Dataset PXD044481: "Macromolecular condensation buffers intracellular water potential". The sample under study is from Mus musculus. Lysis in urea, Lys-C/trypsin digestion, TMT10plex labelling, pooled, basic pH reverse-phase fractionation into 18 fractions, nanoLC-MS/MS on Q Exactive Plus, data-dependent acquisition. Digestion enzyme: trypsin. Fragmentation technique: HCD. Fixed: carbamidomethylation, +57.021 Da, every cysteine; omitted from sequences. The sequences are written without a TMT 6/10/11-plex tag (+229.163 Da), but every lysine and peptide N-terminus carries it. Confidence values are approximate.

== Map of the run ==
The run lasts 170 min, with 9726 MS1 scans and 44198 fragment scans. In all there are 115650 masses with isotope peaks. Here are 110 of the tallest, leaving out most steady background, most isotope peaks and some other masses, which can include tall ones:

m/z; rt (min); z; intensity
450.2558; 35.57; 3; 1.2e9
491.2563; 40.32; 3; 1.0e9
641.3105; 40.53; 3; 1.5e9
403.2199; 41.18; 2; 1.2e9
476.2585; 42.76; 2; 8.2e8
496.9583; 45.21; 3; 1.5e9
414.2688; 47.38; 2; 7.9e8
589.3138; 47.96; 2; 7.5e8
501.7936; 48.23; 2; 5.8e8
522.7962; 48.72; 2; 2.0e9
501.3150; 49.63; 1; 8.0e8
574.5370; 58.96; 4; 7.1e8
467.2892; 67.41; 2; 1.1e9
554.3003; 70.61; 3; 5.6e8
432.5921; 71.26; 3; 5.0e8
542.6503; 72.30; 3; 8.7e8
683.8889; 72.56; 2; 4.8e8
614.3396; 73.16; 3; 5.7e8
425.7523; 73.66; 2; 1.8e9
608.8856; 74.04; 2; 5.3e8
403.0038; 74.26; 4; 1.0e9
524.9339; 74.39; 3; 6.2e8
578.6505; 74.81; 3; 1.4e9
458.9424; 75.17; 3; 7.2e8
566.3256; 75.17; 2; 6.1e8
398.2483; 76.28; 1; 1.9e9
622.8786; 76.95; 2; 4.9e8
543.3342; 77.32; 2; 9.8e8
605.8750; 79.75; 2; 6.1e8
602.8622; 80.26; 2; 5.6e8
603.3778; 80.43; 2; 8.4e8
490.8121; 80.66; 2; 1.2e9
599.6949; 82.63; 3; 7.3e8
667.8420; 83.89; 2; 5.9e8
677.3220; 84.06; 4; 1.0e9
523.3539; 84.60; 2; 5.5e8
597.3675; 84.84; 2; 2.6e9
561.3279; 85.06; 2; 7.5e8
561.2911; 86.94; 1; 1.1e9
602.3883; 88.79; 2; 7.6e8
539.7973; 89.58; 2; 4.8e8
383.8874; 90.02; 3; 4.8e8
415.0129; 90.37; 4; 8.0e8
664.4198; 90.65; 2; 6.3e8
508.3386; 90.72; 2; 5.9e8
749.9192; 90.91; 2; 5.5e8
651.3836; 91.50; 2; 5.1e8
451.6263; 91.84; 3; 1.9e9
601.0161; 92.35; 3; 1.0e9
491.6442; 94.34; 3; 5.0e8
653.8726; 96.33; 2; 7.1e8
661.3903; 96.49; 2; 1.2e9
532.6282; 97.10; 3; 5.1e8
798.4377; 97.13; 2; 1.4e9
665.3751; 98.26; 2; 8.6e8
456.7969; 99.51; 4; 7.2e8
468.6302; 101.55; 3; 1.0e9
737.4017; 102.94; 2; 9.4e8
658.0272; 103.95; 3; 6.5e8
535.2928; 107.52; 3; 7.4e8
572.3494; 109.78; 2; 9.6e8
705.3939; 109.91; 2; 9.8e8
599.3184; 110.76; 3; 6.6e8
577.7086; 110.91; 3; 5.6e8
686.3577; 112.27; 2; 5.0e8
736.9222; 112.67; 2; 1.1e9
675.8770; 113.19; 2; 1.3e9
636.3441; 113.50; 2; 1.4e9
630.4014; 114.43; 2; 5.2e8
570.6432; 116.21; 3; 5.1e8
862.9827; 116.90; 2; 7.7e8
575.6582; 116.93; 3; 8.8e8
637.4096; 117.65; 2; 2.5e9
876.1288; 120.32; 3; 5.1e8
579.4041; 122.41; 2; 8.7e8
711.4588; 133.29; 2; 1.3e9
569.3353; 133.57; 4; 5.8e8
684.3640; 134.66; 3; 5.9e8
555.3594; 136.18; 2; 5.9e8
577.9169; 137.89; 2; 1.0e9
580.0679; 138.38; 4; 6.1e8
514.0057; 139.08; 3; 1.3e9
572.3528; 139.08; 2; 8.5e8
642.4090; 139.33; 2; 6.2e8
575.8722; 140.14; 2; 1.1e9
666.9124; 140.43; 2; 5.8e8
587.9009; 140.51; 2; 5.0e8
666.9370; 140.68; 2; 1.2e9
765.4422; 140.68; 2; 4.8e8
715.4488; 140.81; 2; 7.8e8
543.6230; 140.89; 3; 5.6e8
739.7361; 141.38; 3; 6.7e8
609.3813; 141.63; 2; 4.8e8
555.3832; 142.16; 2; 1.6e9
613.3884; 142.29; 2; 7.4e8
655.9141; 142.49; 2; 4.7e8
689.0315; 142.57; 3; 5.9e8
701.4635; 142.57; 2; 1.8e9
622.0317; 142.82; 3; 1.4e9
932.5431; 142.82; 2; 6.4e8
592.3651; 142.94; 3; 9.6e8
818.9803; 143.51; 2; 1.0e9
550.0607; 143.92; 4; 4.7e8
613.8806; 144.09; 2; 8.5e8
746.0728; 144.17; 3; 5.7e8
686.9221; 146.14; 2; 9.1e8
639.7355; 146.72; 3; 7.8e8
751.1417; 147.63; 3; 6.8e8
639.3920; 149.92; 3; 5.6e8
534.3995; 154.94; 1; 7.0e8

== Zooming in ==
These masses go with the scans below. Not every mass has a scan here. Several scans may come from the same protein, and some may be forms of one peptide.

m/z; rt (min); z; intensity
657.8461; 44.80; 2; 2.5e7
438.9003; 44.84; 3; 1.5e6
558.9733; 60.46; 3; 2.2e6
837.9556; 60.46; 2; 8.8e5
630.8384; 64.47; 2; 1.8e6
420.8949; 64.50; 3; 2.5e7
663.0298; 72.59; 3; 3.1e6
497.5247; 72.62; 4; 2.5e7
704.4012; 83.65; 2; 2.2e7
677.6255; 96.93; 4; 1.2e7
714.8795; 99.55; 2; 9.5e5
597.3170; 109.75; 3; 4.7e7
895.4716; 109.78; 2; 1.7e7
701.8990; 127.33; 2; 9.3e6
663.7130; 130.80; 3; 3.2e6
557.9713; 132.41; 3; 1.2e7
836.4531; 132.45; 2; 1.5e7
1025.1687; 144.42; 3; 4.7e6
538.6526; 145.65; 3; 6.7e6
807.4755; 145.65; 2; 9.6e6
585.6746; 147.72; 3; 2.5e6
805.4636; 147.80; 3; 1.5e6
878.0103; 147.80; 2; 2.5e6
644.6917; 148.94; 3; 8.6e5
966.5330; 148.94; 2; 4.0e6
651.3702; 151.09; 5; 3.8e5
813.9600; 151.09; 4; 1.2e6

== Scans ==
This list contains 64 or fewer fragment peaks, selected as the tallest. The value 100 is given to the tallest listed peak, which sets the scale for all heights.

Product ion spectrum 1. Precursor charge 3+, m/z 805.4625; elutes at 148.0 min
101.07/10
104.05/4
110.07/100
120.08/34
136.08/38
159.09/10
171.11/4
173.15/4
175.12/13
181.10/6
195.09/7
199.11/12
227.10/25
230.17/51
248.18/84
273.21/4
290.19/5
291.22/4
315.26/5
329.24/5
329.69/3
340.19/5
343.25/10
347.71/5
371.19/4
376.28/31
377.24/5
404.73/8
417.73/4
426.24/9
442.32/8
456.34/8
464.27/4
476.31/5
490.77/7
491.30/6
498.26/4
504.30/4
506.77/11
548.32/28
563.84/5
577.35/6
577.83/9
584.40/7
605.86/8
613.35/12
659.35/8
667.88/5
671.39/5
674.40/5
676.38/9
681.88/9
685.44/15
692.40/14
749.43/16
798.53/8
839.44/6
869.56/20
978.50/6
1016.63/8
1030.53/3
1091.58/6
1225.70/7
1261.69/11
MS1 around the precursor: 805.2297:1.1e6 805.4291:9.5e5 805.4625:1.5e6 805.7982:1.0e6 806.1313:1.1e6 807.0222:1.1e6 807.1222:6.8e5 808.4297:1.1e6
Ions assigned: 175.12 y1+ +R; 749.43 y7+; 978.50 y9+ +ND; 1091.58 y10+ +L; 1261.69 y12+ +GL; 343.25 b1+ +L; 456.34 b2+ +L; 584.40 b3+ +Q; 685.44 b4+ +T; 798.53 b5+ +I; 869.56 b6+ +A; 1016.63 b7+ +F; 577.35 b8++ +H; 605.86 b9++ +G; 674.40 y6-H2O+; 315.26 a1+; 101.07 Imm-Q; 110.07 Imm-H; 120.08 Imm-F; 230.17 whole tag
Suggested sequence: LLQTIAFHGLLNDGTVGIFR
Assignment confidence: 0.99

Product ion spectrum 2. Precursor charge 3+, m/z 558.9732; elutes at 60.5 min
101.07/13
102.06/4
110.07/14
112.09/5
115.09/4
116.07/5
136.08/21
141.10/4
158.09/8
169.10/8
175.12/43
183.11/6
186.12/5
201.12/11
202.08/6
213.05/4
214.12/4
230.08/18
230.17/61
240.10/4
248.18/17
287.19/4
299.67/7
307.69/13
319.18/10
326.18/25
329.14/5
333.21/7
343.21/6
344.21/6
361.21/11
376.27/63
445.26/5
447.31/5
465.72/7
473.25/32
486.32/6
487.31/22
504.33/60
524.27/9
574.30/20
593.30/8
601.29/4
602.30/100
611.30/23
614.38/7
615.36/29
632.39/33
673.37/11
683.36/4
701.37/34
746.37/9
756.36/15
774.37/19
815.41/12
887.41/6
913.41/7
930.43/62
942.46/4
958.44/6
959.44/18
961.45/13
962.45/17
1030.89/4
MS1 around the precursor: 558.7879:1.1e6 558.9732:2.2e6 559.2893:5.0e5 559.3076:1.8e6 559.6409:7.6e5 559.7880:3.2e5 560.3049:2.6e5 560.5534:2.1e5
Ions assigned: 376.27 y1+ +K; 504.33 y2+ +Q; 632.39 y3+ +Q; 287.19 b1+ +G; 344.21 b2+ +G; 473.25 b3+ +E; 602.30 b4+ +E; 701.37 b5+ +V; 815.41 b6+ +N; 930.43 b7+ +D; 486.32 y2-H2O+; 487.31 y2-NH3+; 614.38 y3-H2O+; 615.36 y3-NH3+; 683.36 b5-H2O+; 913.41 b7-NH3+; 445.26 a3+; 574.30 a4+; 673.37 a5+; 186.12 int. VN-CO; 202.08 int. ND-CO; 214.12 int. VN; 230.08 int. ND; 329.14 int. VND; 101.07 Imm-Q; 102.06 Imm-E; 230.17 whole tag
Suggested sequence: GGEEVNDLQQK
Assignment confidence: 0.99

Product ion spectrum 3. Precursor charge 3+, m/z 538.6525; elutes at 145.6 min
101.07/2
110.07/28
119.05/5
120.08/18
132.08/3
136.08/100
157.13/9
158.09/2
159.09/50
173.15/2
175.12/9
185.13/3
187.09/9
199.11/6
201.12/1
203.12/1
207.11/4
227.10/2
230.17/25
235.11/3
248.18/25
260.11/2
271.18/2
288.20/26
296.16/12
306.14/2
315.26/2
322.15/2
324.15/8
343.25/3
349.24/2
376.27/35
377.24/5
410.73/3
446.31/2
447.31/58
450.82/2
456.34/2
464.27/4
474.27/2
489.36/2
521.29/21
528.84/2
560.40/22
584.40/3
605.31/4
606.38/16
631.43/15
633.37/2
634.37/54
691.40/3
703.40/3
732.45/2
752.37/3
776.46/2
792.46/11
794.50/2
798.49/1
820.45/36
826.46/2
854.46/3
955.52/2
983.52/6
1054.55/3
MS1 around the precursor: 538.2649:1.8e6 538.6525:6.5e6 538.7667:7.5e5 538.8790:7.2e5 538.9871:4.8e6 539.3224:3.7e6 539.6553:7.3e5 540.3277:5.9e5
Ions assigned: 376.27 y1+ +K; 447.31 y2+ +A; 560.40 y3+ +I; 631.43 y4+ +A; 794.50 y5+ +Y; 377.24 b1+ +F; 464.27 b2+ +S; 521.29 b3+ +G; 634.37 b4+ +L; 820.45 b5+ +W; 983.52 b6+ +Y; 1054.55 b7+ +A; 349.24 a1+; 606.38 a4+; 792.46 a5+; 955.52 a6+; 157.13 int. AI-CO; 185.13 int. AI; 207.11 int. YA-CO; 235.11 int. YA; 120.08 Imm-F; 136.08 Imm-Y; 159.09 Imm-W; 230.17 whole tag
Suggested sequence: FSGLWYAIAK
Assignment confidence: 0.99

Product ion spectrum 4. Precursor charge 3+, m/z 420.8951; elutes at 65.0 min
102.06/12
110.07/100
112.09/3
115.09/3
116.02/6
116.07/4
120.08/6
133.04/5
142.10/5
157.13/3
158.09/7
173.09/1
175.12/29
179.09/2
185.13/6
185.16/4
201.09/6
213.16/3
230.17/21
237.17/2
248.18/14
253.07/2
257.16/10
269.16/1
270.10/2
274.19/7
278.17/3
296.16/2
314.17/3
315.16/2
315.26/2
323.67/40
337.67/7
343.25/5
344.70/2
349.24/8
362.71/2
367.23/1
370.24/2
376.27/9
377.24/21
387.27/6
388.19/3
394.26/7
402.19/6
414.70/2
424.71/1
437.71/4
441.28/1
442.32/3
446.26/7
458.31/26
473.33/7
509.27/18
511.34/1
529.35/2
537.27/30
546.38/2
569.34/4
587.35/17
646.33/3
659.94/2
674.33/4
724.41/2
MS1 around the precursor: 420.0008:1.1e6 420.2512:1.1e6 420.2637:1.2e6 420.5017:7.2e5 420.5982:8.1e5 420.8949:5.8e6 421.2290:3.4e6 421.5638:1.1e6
Ions assigned: 175.12 y1+ +R; 274.19 y2+ +V; 387.27 y3+ +L; 458.31 y4+ +A; 587.35 y5+ +E; 724.41 y6+ +H; 362.71 y6++; 377.24 b1+ +F; 537.27 b2+ +C; 674.33 b3+ +H; 337.67 b3++; 402.19 b4++ +E; 437.71 b5++ +A; 158.09 y1-NH3+; 257.16 y2-NH3+; 370.24 y3-NH3+; 441.28 y4-NH3+; 569.34 y5-H2O+; 349.24 a1+; 509.27 a2+; 646.33 a3+; 157.13 int. AL-CO; 173.09 int. EA-CO; 185.13 int. AL; 185.16 int. LV-CO; 201.09 int. EA; 213.16 int. LV; 296.16 int. EAL-H2O; 314.17 int. EAL; 102.06 Imm-E; 110.07 Imm-H; 112.09 Imm-R-NH3; 120.08 Imm-F; 133.04 Imm-C(cam); 230.17 whole tag
Suggested sequence: FCHEALVR
Assignment confidence: 0.99

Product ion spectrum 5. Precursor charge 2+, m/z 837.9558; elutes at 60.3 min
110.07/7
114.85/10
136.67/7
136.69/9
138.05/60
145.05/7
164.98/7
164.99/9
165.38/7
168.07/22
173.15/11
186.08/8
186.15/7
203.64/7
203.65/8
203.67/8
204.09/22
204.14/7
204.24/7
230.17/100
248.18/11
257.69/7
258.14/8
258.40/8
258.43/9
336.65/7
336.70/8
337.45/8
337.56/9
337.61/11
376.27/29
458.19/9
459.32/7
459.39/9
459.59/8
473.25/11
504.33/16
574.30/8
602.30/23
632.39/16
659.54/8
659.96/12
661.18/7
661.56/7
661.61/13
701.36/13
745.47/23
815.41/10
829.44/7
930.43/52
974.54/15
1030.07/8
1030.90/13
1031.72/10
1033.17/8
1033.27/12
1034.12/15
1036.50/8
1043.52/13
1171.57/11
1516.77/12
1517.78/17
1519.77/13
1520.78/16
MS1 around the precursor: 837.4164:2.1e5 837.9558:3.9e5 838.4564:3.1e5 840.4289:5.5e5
The same neutral mass as scan 2, in a different charge state and at about the same time. Recurring here: scan 2's b3+, b4+, b5+, b6+, b7+, y1+, y2+ and y3+.
Ions assigned: 376.27 y1+ +K; 504.33 y2+ +Q; 632.39 y3+ +Q; 745.47 y4+ +L; 974.54 y6+ +ND; 473.25 b3+ +GGE; 602.30 b4+ +E; 701.36 b5+ +V; 815.41 b6+ +N; 930.43 b7+ +D; 1043.52 b8+ +L; 1171.57 b9+ +Q; 574.30 a4+; 829.44 p-NH3++; 230.17 whole tag
Suggested sequence: GGEEVNDLQQK
Assignment confidence: 0.99

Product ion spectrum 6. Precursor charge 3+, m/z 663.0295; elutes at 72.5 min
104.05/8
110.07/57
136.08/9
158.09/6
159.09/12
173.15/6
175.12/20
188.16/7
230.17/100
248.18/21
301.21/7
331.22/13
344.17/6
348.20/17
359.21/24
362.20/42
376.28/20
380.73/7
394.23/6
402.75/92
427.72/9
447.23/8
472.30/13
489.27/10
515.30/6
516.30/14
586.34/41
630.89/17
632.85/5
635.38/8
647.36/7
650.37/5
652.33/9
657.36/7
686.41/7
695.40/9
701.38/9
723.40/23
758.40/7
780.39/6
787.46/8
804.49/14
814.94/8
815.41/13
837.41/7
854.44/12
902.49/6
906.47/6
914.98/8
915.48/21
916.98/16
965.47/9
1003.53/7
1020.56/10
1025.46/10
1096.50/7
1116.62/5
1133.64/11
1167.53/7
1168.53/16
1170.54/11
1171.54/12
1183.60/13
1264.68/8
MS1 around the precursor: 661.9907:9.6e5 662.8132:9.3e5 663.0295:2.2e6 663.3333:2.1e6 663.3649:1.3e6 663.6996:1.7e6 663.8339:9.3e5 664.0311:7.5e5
Ions assigned: 376.28 y1+ +K; 804.49 y5+; 402.75 y5++; 1020.56 y7+ +TD; 1133.64 y8+ +L; 1264.68 y9+ +M; 632.85 y9++; 701.38 y10++ +H; 758.40 y11++ +N; 814.94 y12++ +L; 359.21 b1+ +E; 472.30 b2+ +L; 586.34 b3+ +N; 723.40 b4+ +H; 362.20 b4++; 854.44 b5+ +M; 427.72 b5++; 1183.60 b8+ +LTD; 686.41 y4-NH3+; 787.46 y5-NH3+; 394.23 y5-NH3++; 902.49 y6-NH3+; 1003.53 y7-NH3+; 1116.62 y8-NH3+; 837.41 b5-NH3+; 331.22 a1+; 695.40 a4+; 657.36 p-NH3+++; 104.05 Imm-M; 110.07 Imm-H; 230.17 whole tag
Suggested sequence: ELNHMLTDTGNRK
Assignment confidence: 0.99

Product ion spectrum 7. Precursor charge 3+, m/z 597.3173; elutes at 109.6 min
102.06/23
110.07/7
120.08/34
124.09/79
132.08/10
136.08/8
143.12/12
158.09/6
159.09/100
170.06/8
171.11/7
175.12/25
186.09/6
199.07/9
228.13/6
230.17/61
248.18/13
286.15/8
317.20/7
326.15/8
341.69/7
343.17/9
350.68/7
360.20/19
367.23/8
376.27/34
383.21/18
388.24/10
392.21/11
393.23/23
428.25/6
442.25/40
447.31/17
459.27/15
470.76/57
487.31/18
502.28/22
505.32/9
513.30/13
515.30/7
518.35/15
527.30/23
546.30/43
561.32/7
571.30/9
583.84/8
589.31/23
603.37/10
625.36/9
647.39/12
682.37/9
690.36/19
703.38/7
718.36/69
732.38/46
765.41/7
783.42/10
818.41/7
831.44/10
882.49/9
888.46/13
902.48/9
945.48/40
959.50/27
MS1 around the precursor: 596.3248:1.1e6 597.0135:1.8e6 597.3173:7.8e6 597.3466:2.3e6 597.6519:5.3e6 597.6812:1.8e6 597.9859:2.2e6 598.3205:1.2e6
Ions assigned: 175.12 y1+ +R; 360.20 y3+ +GQ; 459.27 y4+ +V; 546.30 y5+ +S; 732.38 y6+ +W; 902.48 y8+ +GI; 959.50 y9+ +G; 317.20 b1+ +S; 388.24 b2+ +A; 502.28 b3+ +N; 589.31 b4+ +S; 718.36 b5+ +E; 831.44 b6+ +L; 888.46 b7+ +G; 945.48 b8+ +G; 158.09 y1-NH3+; 286.15 y2-NH3+; 343.17 y3-NH3+; 571.30 b4-H2O+; 561.32 a4+; 690.36 a5+; 143.12 int. LG-CO; 171.11 int. LG; 186.09 int. AN; 228.13 int. LGG; 102.06 Imm-E; 159.09 Imm-W; 230.17 whole tag
Suggested sequence: SANSELGGIWSVGQR
Assignment confidence: 0.99
Probably co-isolated: HISDTVFLEAAK, charge 3, m/z 597.01; its peaks: 376.27 y1+; 447.31 y2+; 518.35 y3+; 647.39 y4+; 682.37 b4+; 783.42 b5+; 882.49 b6+

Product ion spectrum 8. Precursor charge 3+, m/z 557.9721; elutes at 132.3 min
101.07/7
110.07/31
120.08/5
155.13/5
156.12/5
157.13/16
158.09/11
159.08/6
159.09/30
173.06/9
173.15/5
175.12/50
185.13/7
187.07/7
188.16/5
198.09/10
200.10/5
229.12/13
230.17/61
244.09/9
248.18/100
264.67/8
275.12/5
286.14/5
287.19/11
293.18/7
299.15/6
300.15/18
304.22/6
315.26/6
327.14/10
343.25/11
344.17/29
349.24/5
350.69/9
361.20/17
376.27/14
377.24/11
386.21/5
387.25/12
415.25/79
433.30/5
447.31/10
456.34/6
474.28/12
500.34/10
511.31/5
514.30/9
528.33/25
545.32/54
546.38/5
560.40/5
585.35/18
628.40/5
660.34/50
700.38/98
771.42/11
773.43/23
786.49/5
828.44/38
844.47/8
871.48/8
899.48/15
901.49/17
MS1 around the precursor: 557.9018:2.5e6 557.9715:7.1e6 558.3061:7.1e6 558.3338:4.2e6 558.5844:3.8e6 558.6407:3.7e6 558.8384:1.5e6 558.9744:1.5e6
Ions assigned: 175.12 y1+ +R; 361.20 y2+ +W; 474.28 y3+ +I; 545.32 y4+ +A; 660.34 y5+ +D; 773.43 y6+ +L; 844.47 y7+ +A; 901.49 y8+ +G; 287.19 b1+ +G; 415.25 b2+ +Q; 528.33 b3+ +L; 585.35 b4+ +G; 700.38 b5+ +D; 771.42 b6+ +A; 828.44 b7+ +G; 899.48 b8+ +A; 158.09 y1-NH3+; 344.17 y2-NH3+; 511.31 b3-NH3+; 387.25 a2+; 500.34 a3+; 871.48 a8+; 157.13 int. AL-CO; 159.08 int. DA-CO; 173.06 int. GD; 185.13 int. AL; 187.07 int. DA; 200.10 int. AGA; 229.12 int. LD; 244.09 int. GDA; 286.14 int. LGD; 300.15 int. ALD; 101.07 Imm-Q; 159.09 Imm-W; 230.17 whole tag
Suggested sequence: GQLGDAGALDAIWR
Assignment confidence: 0.99

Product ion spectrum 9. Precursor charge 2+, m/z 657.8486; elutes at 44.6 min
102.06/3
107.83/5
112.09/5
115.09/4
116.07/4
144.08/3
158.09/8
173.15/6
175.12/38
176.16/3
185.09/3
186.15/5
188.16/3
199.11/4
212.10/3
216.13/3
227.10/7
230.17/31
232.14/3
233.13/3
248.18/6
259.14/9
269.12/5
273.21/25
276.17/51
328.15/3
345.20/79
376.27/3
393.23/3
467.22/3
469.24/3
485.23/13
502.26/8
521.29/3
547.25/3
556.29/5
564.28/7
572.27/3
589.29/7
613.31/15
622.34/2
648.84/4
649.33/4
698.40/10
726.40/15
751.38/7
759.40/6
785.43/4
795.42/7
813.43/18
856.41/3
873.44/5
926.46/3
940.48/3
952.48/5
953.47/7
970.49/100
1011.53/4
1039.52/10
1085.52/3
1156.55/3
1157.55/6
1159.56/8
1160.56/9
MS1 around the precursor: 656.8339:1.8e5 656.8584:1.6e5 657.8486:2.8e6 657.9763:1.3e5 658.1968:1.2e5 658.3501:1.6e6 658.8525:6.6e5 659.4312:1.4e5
Ions assigned: 175.12 y1+ +R; 276.17 y2+ +T; 502.26 y4+ +PE; 589.29 y5+ +S; 759.40 y7+ +GL; 873.44 y8+ +N; 970.49 y9+ +P; 345.20 b1+ +D; 556.29 b3+ +PN; 613.31 b4+ +G; 726.40 b5+ +L; 813.43 b6+ +S; 1039.52 b8+ +PE; 158.09 y1-NH3+; 259.14 y2-NH3+; 485.23 y4-NH3+; 572.27 y5-NH3+; 856.41 y8-NH3+; 952.48 y9-H2O+; 953.47 y9-NH3+; 795.42 b6-H2O+; 698.40 a5+; 785.43 a6+; 1011.53 a8+; 648.84 p-H2O++; 649.33 p-NH3++; 185.09 int. SP; 199.11 int. PE-CO; 212.10 int. PN; 227.10 int. PE; 269.12 int. PNG; 328.15 int. PET; 469.24 int. PNGLS; 102.06 Imm-E; 112.09 Imm-R-NH3; 230.17 whole tag
Suggested sequence: DPNGLSPETR
Assignment confidence: 0.99
Probably co-isolated: YQTEPYER, charge 2, m/z 657.83; its peaks: 467.22 y3+; 521.29 b2+; 564.28 y4+; 622.34 b3+; 751.38 b4+

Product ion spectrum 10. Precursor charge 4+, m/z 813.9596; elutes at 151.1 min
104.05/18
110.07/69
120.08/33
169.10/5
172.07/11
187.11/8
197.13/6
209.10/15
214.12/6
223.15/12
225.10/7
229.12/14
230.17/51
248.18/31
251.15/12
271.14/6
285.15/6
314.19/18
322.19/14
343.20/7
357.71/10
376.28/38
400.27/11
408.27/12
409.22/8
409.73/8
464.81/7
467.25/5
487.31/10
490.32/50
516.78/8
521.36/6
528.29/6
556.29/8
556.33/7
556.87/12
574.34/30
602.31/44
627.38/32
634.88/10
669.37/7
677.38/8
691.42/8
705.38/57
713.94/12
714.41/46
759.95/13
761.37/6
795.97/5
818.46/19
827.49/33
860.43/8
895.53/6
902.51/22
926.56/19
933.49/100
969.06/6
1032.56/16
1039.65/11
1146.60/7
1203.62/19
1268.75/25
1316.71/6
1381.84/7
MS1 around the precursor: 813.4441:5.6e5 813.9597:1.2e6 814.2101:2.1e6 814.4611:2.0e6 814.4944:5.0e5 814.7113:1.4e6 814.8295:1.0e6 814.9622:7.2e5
Ions assigned: 376.28 y1+ +K; 490.32 y2+ +N; 627.38 y3+ +H; 314.19 y3++; 714.41 y4+ +S; 357.71 y4++; 827.49 y5+ +L; 926.56 y6+ +V; 1039.65 y7+ +L; 1268.75 y9+ +TQ; 634.88 y9++; 1381.84 y10+ +I; 691.42 y10++; 759.95 y11++ +H; 895.53 y14++ +SLA; 969.06 y15++ +F; 400.27 b2+ +GI; 487.31 b3+ +S; 574.34 b4+ +S; 705.38 b5+ +M; 818.46 b6+ +L; 933.49 b7+ +D; 1032.56 b8+ +V; 1146.60 b9+ +N; 1203.62 b10+ +G; 1316.71 b11+ +L; 556.33 b4-H2O+; 677.38 a5+; 172.07 int. NG; 209.10 int. AH; 214.12 int. VN; 223.15 int. HI-CO; 225.10 int. SH; 229.12 int. LD; 251.15 int. HI; 271.14 int. VNG; 285.15 int. NGL; 322.19 int. LAH; 343.20 int. ITQ; 409.22 int. SLAH; 104.05 Imm-M; 110.07 Imm-H; 120.08 Imm-F; 230.17 whole tag
Suggested sequence: GISSMLDVNGLFSLAHITQLVLSHNK
Assignment confidence: 0.99

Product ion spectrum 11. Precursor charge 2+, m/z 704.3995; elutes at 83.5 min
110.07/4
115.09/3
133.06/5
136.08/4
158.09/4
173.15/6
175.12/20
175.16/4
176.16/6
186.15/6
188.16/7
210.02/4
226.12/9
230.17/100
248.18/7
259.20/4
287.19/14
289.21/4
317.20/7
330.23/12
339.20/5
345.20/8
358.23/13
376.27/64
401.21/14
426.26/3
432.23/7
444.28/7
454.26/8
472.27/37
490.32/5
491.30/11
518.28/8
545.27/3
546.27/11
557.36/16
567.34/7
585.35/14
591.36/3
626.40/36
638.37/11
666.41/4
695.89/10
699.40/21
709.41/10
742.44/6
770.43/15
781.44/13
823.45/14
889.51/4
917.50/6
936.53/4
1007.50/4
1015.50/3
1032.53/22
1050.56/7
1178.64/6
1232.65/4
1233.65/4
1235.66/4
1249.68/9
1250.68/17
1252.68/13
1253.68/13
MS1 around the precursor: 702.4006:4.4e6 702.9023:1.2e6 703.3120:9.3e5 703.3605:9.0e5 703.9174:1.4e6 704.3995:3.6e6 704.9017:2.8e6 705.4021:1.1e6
Ions assigned: 376.27 y1+ +K; 491.30 y2+ +D; 638.37 y3+ +F; 709.41 y4+ +A; 823.45 y5+ +N; 936.53 y6+ +I; 287.19 b1+ +G; 358.23 b2+ +A; 472.27 b3+ +N; 585.35 b4+ +I; 699.40 b5+ +N; 770.43 b6+ +A; 917.50 b7+ +F; 1032.53 b8+ +D; 454.26 b3-H2O+; 567.34 b4-H2O+; 1015.50 b8-NH3+; 259.20 a1+; 330.23 a2+; 444.28 a3+; 557.36 a4+; 742.44 a6+; 889.51 a7+; 695.89 p-NH3++; 230.17 whole tag
Suggested sequence: GANINAFDK
Assignment confidence: 0.99

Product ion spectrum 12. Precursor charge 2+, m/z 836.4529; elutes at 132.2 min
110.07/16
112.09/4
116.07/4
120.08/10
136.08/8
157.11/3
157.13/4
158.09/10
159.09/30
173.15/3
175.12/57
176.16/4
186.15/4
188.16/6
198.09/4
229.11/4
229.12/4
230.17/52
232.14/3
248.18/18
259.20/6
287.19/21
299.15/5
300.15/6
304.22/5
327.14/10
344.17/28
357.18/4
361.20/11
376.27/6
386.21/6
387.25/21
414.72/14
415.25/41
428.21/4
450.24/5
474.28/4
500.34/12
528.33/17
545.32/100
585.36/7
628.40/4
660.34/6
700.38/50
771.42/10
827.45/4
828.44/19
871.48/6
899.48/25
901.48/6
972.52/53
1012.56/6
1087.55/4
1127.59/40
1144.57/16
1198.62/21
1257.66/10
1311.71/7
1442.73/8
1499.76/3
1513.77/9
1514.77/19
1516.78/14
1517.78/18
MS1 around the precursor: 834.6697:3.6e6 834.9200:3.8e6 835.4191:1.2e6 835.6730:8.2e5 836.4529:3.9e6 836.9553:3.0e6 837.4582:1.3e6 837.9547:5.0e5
Same neutral mass as scan 8, at another charge and at about the same time. Shared peaks include scan 8's b7+, b8+, y1+, y2+, y3+, y4+, y5+ and y8+.
Ions assigned: 175.12 y1+ +R; 361.20 y2+ +W; 474.28 y3+ +I; 545.32 y4+ +A; 660.34 y5+ +D; 901.48 y8+ +GAL; 972.52 y9+ +A; 1087.55 y10+ +D; 1144.57 y11+ +G; 1257.66 y12+ +L; 287.19 b1+ +G; 415.25 b2+ +Q; 528.33 b3+ +L; 585.36 b4+ +G; 700.38 b5+ +D; 771.42 b6+ +A; 828.44 b7+ +G; 899.48 b8+ +A; 1012.56 b9+ +L; 1127.59 b10+ +D; 1198.62 b11+ +A; 1311.71 b12+ +I; 157.11 y1-H2O+; 158.09 y1-NH3+; 344.17 y2-NH3+; 259.20 a1+; 387.25 a2+; 500.34 a3+; 871.48 a8+; 827.45 p-H2O++; 229.12 int. LD; 300.15 int. ALD; 357.18 int. LGDA; 112.09 Imm-R-NH3; 159.09 Imm-W; 230.17 whole tag
Suggested sequence: GQLGDAGALDAIWR
Assignment confidence: 0.99

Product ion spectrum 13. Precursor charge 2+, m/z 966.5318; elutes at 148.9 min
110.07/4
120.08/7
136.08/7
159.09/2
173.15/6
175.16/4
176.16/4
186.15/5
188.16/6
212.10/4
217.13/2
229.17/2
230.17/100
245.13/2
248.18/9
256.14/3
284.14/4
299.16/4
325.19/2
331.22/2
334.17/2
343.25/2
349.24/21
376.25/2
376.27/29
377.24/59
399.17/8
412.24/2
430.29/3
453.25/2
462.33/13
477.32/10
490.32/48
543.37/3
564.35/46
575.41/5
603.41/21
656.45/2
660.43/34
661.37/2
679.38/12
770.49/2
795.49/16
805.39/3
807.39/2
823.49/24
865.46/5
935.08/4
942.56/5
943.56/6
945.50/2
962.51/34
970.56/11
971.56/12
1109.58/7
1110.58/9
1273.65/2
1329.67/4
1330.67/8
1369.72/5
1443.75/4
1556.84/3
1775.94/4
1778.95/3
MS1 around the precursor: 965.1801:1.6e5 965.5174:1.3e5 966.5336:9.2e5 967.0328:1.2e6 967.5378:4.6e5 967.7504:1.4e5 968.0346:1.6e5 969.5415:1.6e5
Ions assigned: 376.27 y1+ +K; 477.32 y2+ +T; 564.35 y3+ +S; 679.38 y4+ +D; 865.46 y5+ +W; 962.51 y6+ +P; 1109.58 y7+ +F; 1329.67 y9+ +GY; 377.24 b1+ +F; 490.32 b2+ +L; 603.41 b3+ +L; 660.43 b4+ +G; 823.49 b5+ +Y; 970.56 b6+ +F; 661.37 y4-H2O+; 349.24 a1+; 462.33 a2+; 575.41 a3+; 795.49 a5+; 942.56 a6+; 217.13 int. FP-CO; 245.13 int. FP; 256.14 int. PW-CO; 284.14 int. PW; 334.17 int. LGY; 399.17 int. PWD; 120.08 Imm-F; 136.08 Imm-Y; 159.09 Imm-W; 230.17 whole tag; 943.56 a6+ isotope; 971.56 b6+ isotope; 1110.58 y7+ isotope
Suggested sequence: FLLGYFPWDSTK
Assignment confidence: 0.99

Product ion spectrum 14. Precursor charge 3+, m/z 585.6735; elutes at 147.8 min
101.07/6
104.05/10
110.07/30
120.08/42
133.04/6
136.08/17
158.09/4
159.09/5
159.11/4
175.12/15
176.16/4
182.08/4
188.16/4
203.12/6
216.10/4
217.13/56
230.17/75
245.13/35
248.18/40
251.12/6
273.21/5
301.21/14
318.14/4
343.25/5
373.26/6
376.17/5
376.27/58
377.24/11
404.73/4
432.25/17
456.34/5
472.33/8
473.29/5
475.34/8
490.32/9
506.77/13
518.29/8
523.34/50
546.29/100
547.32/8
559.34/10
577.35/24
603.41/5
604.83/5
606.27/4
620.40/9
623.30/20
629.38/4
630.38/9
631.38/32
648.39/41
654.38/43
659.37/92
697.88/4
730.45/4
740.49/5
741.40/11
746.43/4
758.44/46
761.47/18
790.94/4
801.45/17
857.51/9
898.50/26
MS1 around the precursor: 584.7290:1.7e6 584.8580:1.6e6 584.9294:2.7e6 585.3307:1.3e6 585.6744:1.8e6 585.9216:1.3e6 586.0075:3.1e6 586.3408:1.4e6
Ions assigned: 376.27 y1+ +K; 523.34 y2+ +F; 654.38 y3+ +M; 801.45 y4+ +F; 898.50 y5+ +P; 301.21 b1+ +A; 432.25 b2+ +M; 546.29 b3+ +N; 659.37 b4+ +I; 758.44 b5+ +V; 857.51 b6+ +V; 273.21 a1+; 518.29 a3+; 631.38 a4+; 217.13 int. PF-CO; 245.13 int. PF; 376.17 int. PFM; 104.05 Imm-M; 120.08 Imm-F; 230.17 whole tag
Suggested sequence: AMNIVVPFMFK
Assignment confidence: 0.99
Probably co-isolated: FLSAIVSSVDKIPYGMR, charge 4, m/z 586.09; its peaks: 175.12 y1+; 490.32 b2+; 577.35 b3+; 623.30 y5+; 648.39 b4+; 761.47 b5+

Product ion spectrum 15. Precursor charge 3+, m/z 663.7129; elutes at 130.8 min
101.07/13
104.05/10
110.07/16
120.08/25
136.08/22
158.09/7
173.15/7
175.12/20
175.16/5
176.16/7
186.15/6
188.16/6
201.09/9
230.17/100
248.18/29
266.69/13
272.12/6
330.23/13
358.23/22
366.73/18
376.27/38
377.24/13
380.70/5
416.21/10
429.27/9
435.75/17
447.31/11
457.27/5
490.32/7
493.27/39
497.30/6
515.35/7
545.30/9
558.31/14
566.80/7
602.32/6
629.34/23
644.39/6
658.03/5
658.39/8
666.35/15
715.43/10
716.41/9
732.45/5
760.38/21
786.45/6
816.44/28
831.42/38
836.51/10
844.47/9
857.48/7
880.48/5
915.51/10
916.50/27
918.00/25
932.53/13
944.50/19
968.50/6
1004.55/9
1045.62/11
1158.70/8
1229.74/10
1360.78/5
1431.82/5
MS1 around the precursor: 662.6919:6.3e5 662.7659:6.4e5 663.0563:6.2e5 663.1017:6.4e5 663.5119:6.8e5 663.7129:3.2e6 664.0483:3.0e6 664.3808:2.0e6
Ions assigned: 376.27 y1+ +K; 266.69 y2++ +R; 732.45 y4+ +AE; 366.73 y4++; 932.53 y6+ +AE; 1045.62 y7+ +L; 1158.70 y8+ +L; 1229.74 y9+ +A; 1360.78 y10+ +M; 1431.82 y11+ +A; 716.41 y11++; 358.23 b1+ +Q; 429.27 b2+ +A; 558.31 b3+ +E; 629.34 b4+ +A; 760.38 b5+ +M; 831.42 b6+ +A; 944.50 b7+ +L; 515.35 y2-NH3+; 644.39 y3-NH3+; 715.43 y4-NH3+; 844.47 y5-NH3+; 915.51 y6-NH3+; 330.23 a1+; 658.03 p-NH3+++; 201.09 int. AE; 272.12 int. AEA; 101.07 Imm-Q; 104.05 Imm-M; 230.17 whole tag
Suggested sequence: QAEAMALLAEAERK
Assignment confidence: 0.99

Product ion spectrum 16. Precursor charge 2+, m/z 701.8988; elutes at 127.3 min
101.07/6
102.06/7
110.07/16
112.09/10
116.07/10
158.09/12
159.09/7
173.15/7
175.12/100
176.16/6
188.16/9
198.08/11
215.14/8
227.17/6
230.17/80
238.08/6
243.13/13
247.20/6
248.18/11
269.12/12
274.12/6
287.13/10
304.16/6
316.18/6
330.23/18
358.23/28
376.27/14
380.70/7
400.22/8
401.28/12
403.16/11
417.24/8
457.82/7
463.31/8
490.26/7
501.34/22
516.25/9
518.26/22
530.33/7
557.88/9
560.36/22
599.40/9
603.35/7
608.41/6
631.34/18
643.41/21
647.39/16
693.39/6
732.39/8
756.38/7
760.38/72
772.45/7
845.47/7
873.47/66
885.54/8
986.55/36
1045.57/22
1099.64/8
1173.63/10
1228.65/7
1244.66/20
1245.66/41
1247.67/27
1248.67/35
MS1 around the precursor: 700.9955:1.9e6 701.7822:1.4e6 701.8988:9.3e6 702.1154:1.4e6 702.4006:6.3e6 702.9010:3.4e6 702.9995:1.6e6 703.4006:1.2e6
Ions assigned: 175.12 y1+ +R; 304.16 y2+ +E; 417.24 y3+ +L; 530.33 y4+ +L; 643.41 y5+ +L; 772.45 y6+ +E; 885.54 y7+ +L; 1045.57 y8+ +C; 358.23 b1+ +Q; 518.26 b2+ +C; 631.34 b3+ +L; 760.38 b4+ +E; 873.47 b5+ +L; 986.55 b6+ +L; 1099.64 b7+ +L; 158.09 y1-NH3+; 287.13 y2-NH3+; 400.22 y3-NH3+; 330.23 a1+; 490.26 a2+; 603.35 a3+; 732.39 a4+; 845.47 a5+; 693.39 p-NH3++; 215.14 int. LE-CO; 227.17 int. LL; 243.13 int. LE; 274.12 int. CL; 403.16 int. CLE; 516.25 int. CLEL; 101.07 Imm-Q; 102.06 Imm-E; 112.09 Imm-R-NH3; 230.17 whole tag
Suggested sequence: QCLELLLER
Assignment confidence: 0.99

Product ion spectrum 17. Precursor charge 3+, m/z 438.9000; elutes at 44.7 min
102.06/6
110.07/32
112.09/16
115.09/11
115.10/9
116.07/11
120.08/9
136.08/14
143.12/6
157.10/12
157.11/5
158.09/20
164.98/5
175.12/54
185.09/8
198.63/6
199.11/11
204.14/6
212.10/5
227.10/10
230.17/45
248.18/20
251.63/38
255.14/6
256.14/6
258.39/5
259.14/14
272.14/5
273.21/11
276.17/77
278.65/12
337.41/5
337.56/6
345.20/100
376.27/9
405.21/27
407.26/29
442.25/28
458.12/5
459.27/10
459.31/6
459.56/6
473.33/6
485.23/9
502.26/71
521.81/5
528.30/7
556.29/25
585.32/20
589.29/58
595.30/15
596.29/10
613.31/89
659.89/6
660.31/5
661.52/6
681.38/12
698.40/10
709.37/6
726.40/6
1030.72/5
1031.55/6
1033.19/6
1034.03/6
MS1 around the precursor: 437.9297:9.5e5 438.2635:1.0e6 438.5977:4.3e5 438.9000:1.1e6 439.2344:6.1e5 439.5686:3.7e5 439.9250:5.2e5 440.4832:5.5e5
The same neutral mass as scan 9, at another charge and at about the same time. Shared peaks include scan 9's b1+, b3+, b4+, b5+, y1+, y2+, y4+ and y5+.
Ions assigned: 175.12 y1+ +R; 276.17 y2+ +T; 405.21 y3+ +E; 502.26 y4+ +P; 251.63 y4++; 589.29 y5+ +S; 345.20 b1+ +D; 442.25 b2+ +P; 556.29 b3+ +N; 613.31 b4+ +G; 726.40 b5+ +L; 157.11 y1-H2O+; 158.09 y1-NH3+; 259.14 y2-NH3+; 485.23 y4-NH3+; 595.30 b4-H2O+; 596.29 b4-NH3+; 709.37 b5-NH3+; 528.30 a3+; 585.32 a4+; 698.40 a5+; 157.10 int. SP-CO; 185.09 int. SP; 199.11 int. PE-CO; 212.10 int. PN; 227.10 int. PE; 102.06 Imm-E; 112.09 Imm-R-NH3; 230.17 whole tag
Suggested sequence: DPNGLSPETR
Assignment confidence: 0.99

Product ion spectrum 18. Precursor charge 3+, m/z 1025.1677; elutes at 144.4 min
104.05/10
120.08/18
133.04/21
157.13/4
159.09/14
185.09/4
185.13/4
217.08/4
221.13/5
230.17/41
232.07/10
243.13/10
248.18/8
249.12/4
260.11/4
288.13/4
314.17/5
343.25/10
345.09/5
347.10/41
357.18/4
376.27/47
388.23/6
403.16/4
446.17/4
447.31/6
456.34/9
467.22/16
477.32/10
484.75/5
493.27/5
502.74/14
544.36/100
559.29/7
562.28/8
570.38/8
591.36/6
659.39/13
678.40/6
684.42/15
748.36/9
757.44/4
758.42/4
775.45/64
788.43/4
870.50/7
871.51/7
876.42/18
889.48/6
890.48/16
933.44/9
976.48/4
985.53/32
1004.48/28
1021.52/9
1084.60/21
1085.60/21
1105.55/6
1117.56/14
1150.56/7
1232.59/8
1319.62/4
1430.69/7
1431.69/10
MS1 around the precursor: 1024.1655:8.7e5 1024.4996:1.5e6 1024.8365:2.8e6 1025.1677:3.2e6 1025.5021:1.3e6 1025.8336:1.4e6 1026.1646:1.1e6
Ions assigned: 376.27 y1+ +K; 447.31 y2+ +A; 544.36 y3+ +P; 659.39 y4+ +D; 788.43 y5+ +E; 889.48 y6+ +T; 1105.55 y8+ +TD; 343.25 b1+ +L; 456.34 b2+ +L; 347.10 int. CAD; 446.17 int. VCAD; 104.05 Imm-M; 120.08 Imm-F; 133.04 Imm-C(cam); 159.09 Imm-W; 230.17 whole tag
Suggested sequence: LLSNWEVCADM[Oxidation]VGTFTDTEDPAK
Assignment confidence: 0.90

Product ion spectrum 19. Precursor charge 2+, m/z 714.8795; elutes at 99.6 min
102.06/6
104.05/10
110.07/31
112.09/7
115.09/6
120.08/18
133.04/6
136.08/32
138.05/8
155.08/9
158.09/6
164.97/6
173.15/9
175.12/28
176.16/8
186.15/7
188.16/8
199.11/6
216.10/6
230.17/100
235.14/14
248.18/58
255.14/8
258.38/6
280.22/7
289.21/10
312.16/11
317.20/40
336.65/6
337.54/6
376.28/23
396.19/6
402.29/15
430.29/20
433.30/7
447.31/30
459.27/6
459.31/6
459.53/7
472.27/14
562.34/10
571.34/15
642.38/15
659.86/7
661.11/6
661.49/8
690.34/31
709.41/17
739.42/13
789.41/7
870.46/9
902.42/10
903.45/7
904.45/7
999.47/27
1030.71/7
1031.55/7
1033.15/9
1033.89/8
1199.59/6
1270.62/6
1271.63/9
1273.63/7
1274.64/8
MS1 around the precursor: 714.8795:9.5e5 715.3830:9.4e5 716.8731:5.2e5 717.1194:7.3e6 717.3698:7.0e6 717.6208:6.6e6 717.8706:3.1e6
Ions assigned: 175.12 y1+ +R; 690.34 y6+; 902.42 y8+ +PD; 999.47 y9+ +P; 317.20 b1+ +S; 430.29 b2+ +L; 739.42 b5+ +PPD; 870.46 b6+ +M; 158.09 y1-NH3+; 255.14 y2-NH3+; 312.16 y3-NH3+; 289.21 a1+; 402.29 a2+; 104.05 Imm-M; 112.09 Imm-R-NH3; 230.17 whole tag
Suggested sequence: SLPPDMMVGPR
Assignment confidence: 0.99

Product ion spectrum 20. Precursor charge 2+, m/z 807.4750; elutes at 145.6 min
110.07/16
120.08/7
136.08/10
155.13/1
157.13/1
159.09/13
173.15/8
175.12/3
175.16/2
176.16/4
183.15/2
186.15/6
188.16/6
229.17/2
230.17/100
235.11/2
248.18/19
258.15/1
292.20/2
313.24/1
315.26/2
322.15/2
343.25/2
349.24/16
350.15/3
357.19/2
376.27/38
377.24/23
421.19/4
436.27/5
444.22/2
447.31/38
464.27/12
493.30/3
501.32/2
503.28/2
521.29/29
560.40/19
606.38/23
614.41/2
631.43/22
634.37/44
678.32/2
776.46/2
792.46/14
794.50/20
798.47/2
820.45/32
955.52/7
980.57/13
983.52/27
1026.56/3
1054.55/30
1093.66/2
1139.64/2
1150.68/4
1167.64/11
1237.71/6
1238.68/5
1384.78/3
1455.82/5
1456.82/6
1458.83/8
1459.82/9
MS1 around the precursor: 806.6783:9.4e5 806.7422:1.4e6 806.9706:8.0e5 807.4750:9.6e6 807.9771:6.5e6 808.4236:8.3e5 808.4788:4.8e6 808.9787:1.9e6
The same neutral mass as scan 3, at another charge and at about the same time. Shared peaks include scan 3's b5+, b6+, b7+, y1+, y2+, y3+, y4+ and y5+.
Ions assigned: 376.27 y1+ +K; 447.31 y2+ +A; 560.40 y3+ +I; 631.43 y4+ +A; 794.50 y5+ +Y; 980.57 y6+ +W; 1093.66 y7+ +L; 1150.68 y8+ +G; 1237.71 y9+ +S; 377.24 b1+ +F; 464.27 b2+ +S; 521.29 b3+ +G; 634.37 b4+ +L; 820.45 b5+ +W; 983.52 b6+ +Y; 1054.55 b7+ +A; 1167.64 b8+ +I; 1238.68 b9+ +A; 614.41 y4-NH3+; 503.28 b3-H2O+; 349.24 a1+; 436.27 a2+; 493.30 a3+; 606.38 a4+; 792.46 a5+; 955.52 a6+; 1026.56 a7+; 1139.64 a8+; 798.47 p-H2O++; 235.11 int. YA; 258.15 int. SGL; 322.15 int. WY-CO; 350.15 int. WY; 357.19 int. GLW; 421.19 int. WYA; 444.22 int. SGLW; 120.08 Imm-F; 136.08 Imm-Y; 159.09 Imm-W; 230.17 whole tag
Suggested sequence: FSGLWYAIAK
Assignment confidence: 0.99

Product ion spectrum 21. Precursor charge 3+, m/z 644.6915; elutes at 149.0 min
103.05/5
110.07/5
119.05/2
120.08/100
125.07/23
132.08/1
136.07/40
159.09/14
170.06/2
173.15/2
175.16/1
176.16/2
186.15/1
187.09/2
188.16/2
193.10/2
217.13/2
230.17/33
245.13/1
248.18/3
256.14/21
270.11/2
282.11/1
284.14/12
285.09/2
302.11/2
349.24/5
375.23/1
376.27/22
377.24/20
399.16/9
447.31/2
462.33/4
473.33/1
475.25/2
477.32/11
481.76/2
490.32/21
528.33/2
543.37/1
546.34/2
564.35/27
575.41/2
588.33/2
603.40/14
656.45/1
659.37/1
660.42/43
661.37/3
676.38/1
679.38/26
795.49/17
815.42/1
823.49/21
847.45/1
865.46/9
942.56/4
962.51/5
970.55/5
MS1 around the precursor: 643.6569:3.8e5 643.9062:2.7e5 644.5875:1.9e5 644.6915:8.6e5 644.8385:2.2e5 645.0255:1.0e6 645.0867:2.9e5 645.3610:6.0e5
Same neutral mass as scan 13, in a different charge state and at about the same time. Recurring here: scan 13's b5+, b6+, y1+, y2+, y3+, y4+, y5+ and y6+.
Ions assigned: 376.27 y1+ +K; 477.32 y2+ +T; 564.35 y3+ +S; 679.38 y4+ +D; 865.46 y5+ +W; 962.51 y6+ +P; 481.76 y6++; 377.24 b1+ +F; 490.32 b2+ +L; 603.40 b3+ +L; 660.42 b4+ +G; 823.49 b5+ +Y; 970.55 b6+ +F; 546.34 y3-H2O+; 661.37 y4-H2O+; 847.45 y5-H2O+; 349.24 a1+; 462.33 a2+; 575.41 a3+; 795.49 a5+; 942.56 a6+; 217.13 int. FP-CO; 245.13 int. FP; 256.14 int. PW-CO; 284.14 int. PW; 302.11 int. WD; 399.16 int. PWD; 120.08 Imm-F; 136.07 Imm-Y; 159.09 Imm-W; 230.17 whole tag
Suggested sequence: FLLGYFPWDSTK
Assignment confidence: 0.99

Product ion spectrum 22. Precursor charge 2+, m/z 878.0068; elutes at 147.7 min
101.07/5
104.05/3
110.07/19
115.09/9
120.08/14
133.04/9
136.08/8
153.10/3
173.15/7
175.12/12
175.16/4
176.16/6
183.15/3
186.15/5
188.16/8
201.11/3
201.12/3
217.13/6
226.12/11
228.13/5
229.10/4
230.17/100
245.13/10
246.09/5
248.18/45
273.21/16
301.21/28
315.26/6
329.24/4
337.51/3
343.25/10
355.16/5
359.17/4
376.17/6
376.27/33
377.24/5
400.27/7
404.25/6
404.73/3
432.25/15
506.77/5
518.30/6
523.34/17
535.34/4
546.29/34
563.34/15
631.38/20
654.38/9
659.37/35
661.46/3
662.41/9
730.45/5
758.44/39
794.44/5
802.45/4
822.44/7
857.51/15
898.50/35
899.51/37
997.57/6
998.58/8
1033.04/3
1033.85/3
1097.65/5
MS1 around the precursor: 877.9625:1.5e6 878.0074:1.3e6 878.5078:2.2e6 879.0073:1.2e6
The same neutral mass as scan 14, in a different charge state and at about the same time. Recurring here: that scan's b3+, b4+, b5+, b6+, y1+, y2+, y3+ and y5+.
Ions assigned: 376.27 y1+ +K; 523.34 y2+ +F; 654.38 y3+ +M; 898.50 y5+ +PF; 997.57 y6+ +V; 301.21 b1+ +A; 432.25 b2+ +M; 546.29 b3+ +N; 659.37 b4+ +I; 758.44 b5+ +V; 857.51 b6+ +V; 273.21 a1+; 404.25 a2+; 518.30 a3+; 631.38 a4+; 730.45 a5+; 359.17 int. MNI; 376.17 int. PFM; 104.05 Imm-M; 120.08 Imm-F; 230.17 whole tag; 899.51 y5+ isotope
Suggested sequence: AMNIVVPFMFK
Assignment confidence: 0.99

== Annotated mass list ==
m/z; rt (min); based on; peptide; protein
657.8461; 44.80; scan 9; DPNGLSPETR; Rbp4
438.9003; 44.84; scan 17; DPNGLSPETR; Rbp4
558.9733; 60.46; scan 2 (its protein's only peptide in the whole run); GGEEVNDLQQK; Wiz (rests on one peptide)
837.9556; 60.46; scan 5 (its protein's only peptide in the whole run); GGEEVNDLQQK; Wiz (rests on one peptide)
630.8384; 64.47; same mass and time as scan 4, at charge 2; FCHEALVR; Ptpn23
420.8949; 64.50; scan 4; FCHEALVR; Ptpn23
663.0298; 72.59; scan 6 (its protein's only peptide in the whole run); ELNHMLTDTGNRK; S100a16 (rests on one peptide)
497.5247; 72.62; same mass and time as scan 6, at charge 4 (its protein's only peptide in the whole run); ELNHMLTDTGNRK; S100a16 (rests on one peptide)
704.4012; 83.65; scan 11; GANINAFDK; Ankrd44 (or a close relative)
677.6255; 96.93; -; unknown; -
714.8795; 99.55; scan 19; SLPPDMMVGPR; Ptpn23
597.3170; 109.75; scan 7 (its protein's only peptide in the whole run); SANSELGGIWSVGQR; Cops8 (rests on one peptide)
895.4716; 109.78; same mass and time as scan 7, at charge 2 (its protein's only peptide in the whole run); SANSELGGIWSVGQR; Cops8 (rests on one peptide)
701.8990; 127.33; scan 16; QCLELLLER; Ankrd44
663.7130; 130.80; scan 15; QAEAMALLAEAERK; Napa
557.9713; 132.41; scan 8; GQLGDAGALDAIWR; Ptpn23
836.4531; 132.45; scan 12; GQLGDAGALDAIWR; Ptpn23
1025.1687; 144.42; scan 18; LLSNWEVCADM[Oxidation]VGTFTDTEDPAK; Rbp4
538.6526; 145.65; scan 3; FSGLWYAIAK; Rbp4
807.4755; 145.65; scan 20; FSGLWYAIAK; Rbp4
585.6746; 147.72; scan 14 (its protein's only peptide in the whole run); AMNIVVPFMFK; Abcb7 (rests on one peptide)
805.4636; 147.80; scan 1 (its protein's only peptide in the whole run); LLQTIAFHGLLNDGTVGIFR; Zyg11b (rests on one peptide)
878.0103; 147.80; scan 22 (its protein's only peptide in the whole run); AMNIVVPFMFK; Abcb7 (rests on one peptide)
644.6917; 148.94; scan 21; FLLGYFPWDSTK; Tbc1d15
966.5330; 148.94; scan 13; FLLGYFPWDSTK; Tbc1d15
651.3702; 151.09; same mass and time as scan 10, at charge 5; GISSMLDVNGLFSLAHITQLVLSHNK; Rsu1
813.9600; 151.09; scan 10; GISSMLDVNGLFSLAHITQLVLSHNK; Rsu1

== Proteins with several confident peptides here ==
- Scans 3, 9, 17, 18 and 20: 3 peptides of Retinol-binding protein 4 (Rbp4, Q00724). These scans cover residues 38-47, 81-103 and 158-167 of its 201 residues.
- Scans 4, 8, 12 and 19: 3 peptides of Tyrosine-protein phosphatase non-receptor type 23 (Ptpn23, Q6PB44). These scans cover residues 750-760, 1239-1252 and 1500-1507 of its 1692 residues.
- Scans 11 and 16: 2 peptides of Serine/threonine-protein phosphatase 6 regulatory ankyrin repeat subunit B (Ankrd44, B2RXR6). These scans cover residues 163-171 and 546-554 of its 993 residues. 1 of the peptides could also come from a close relative.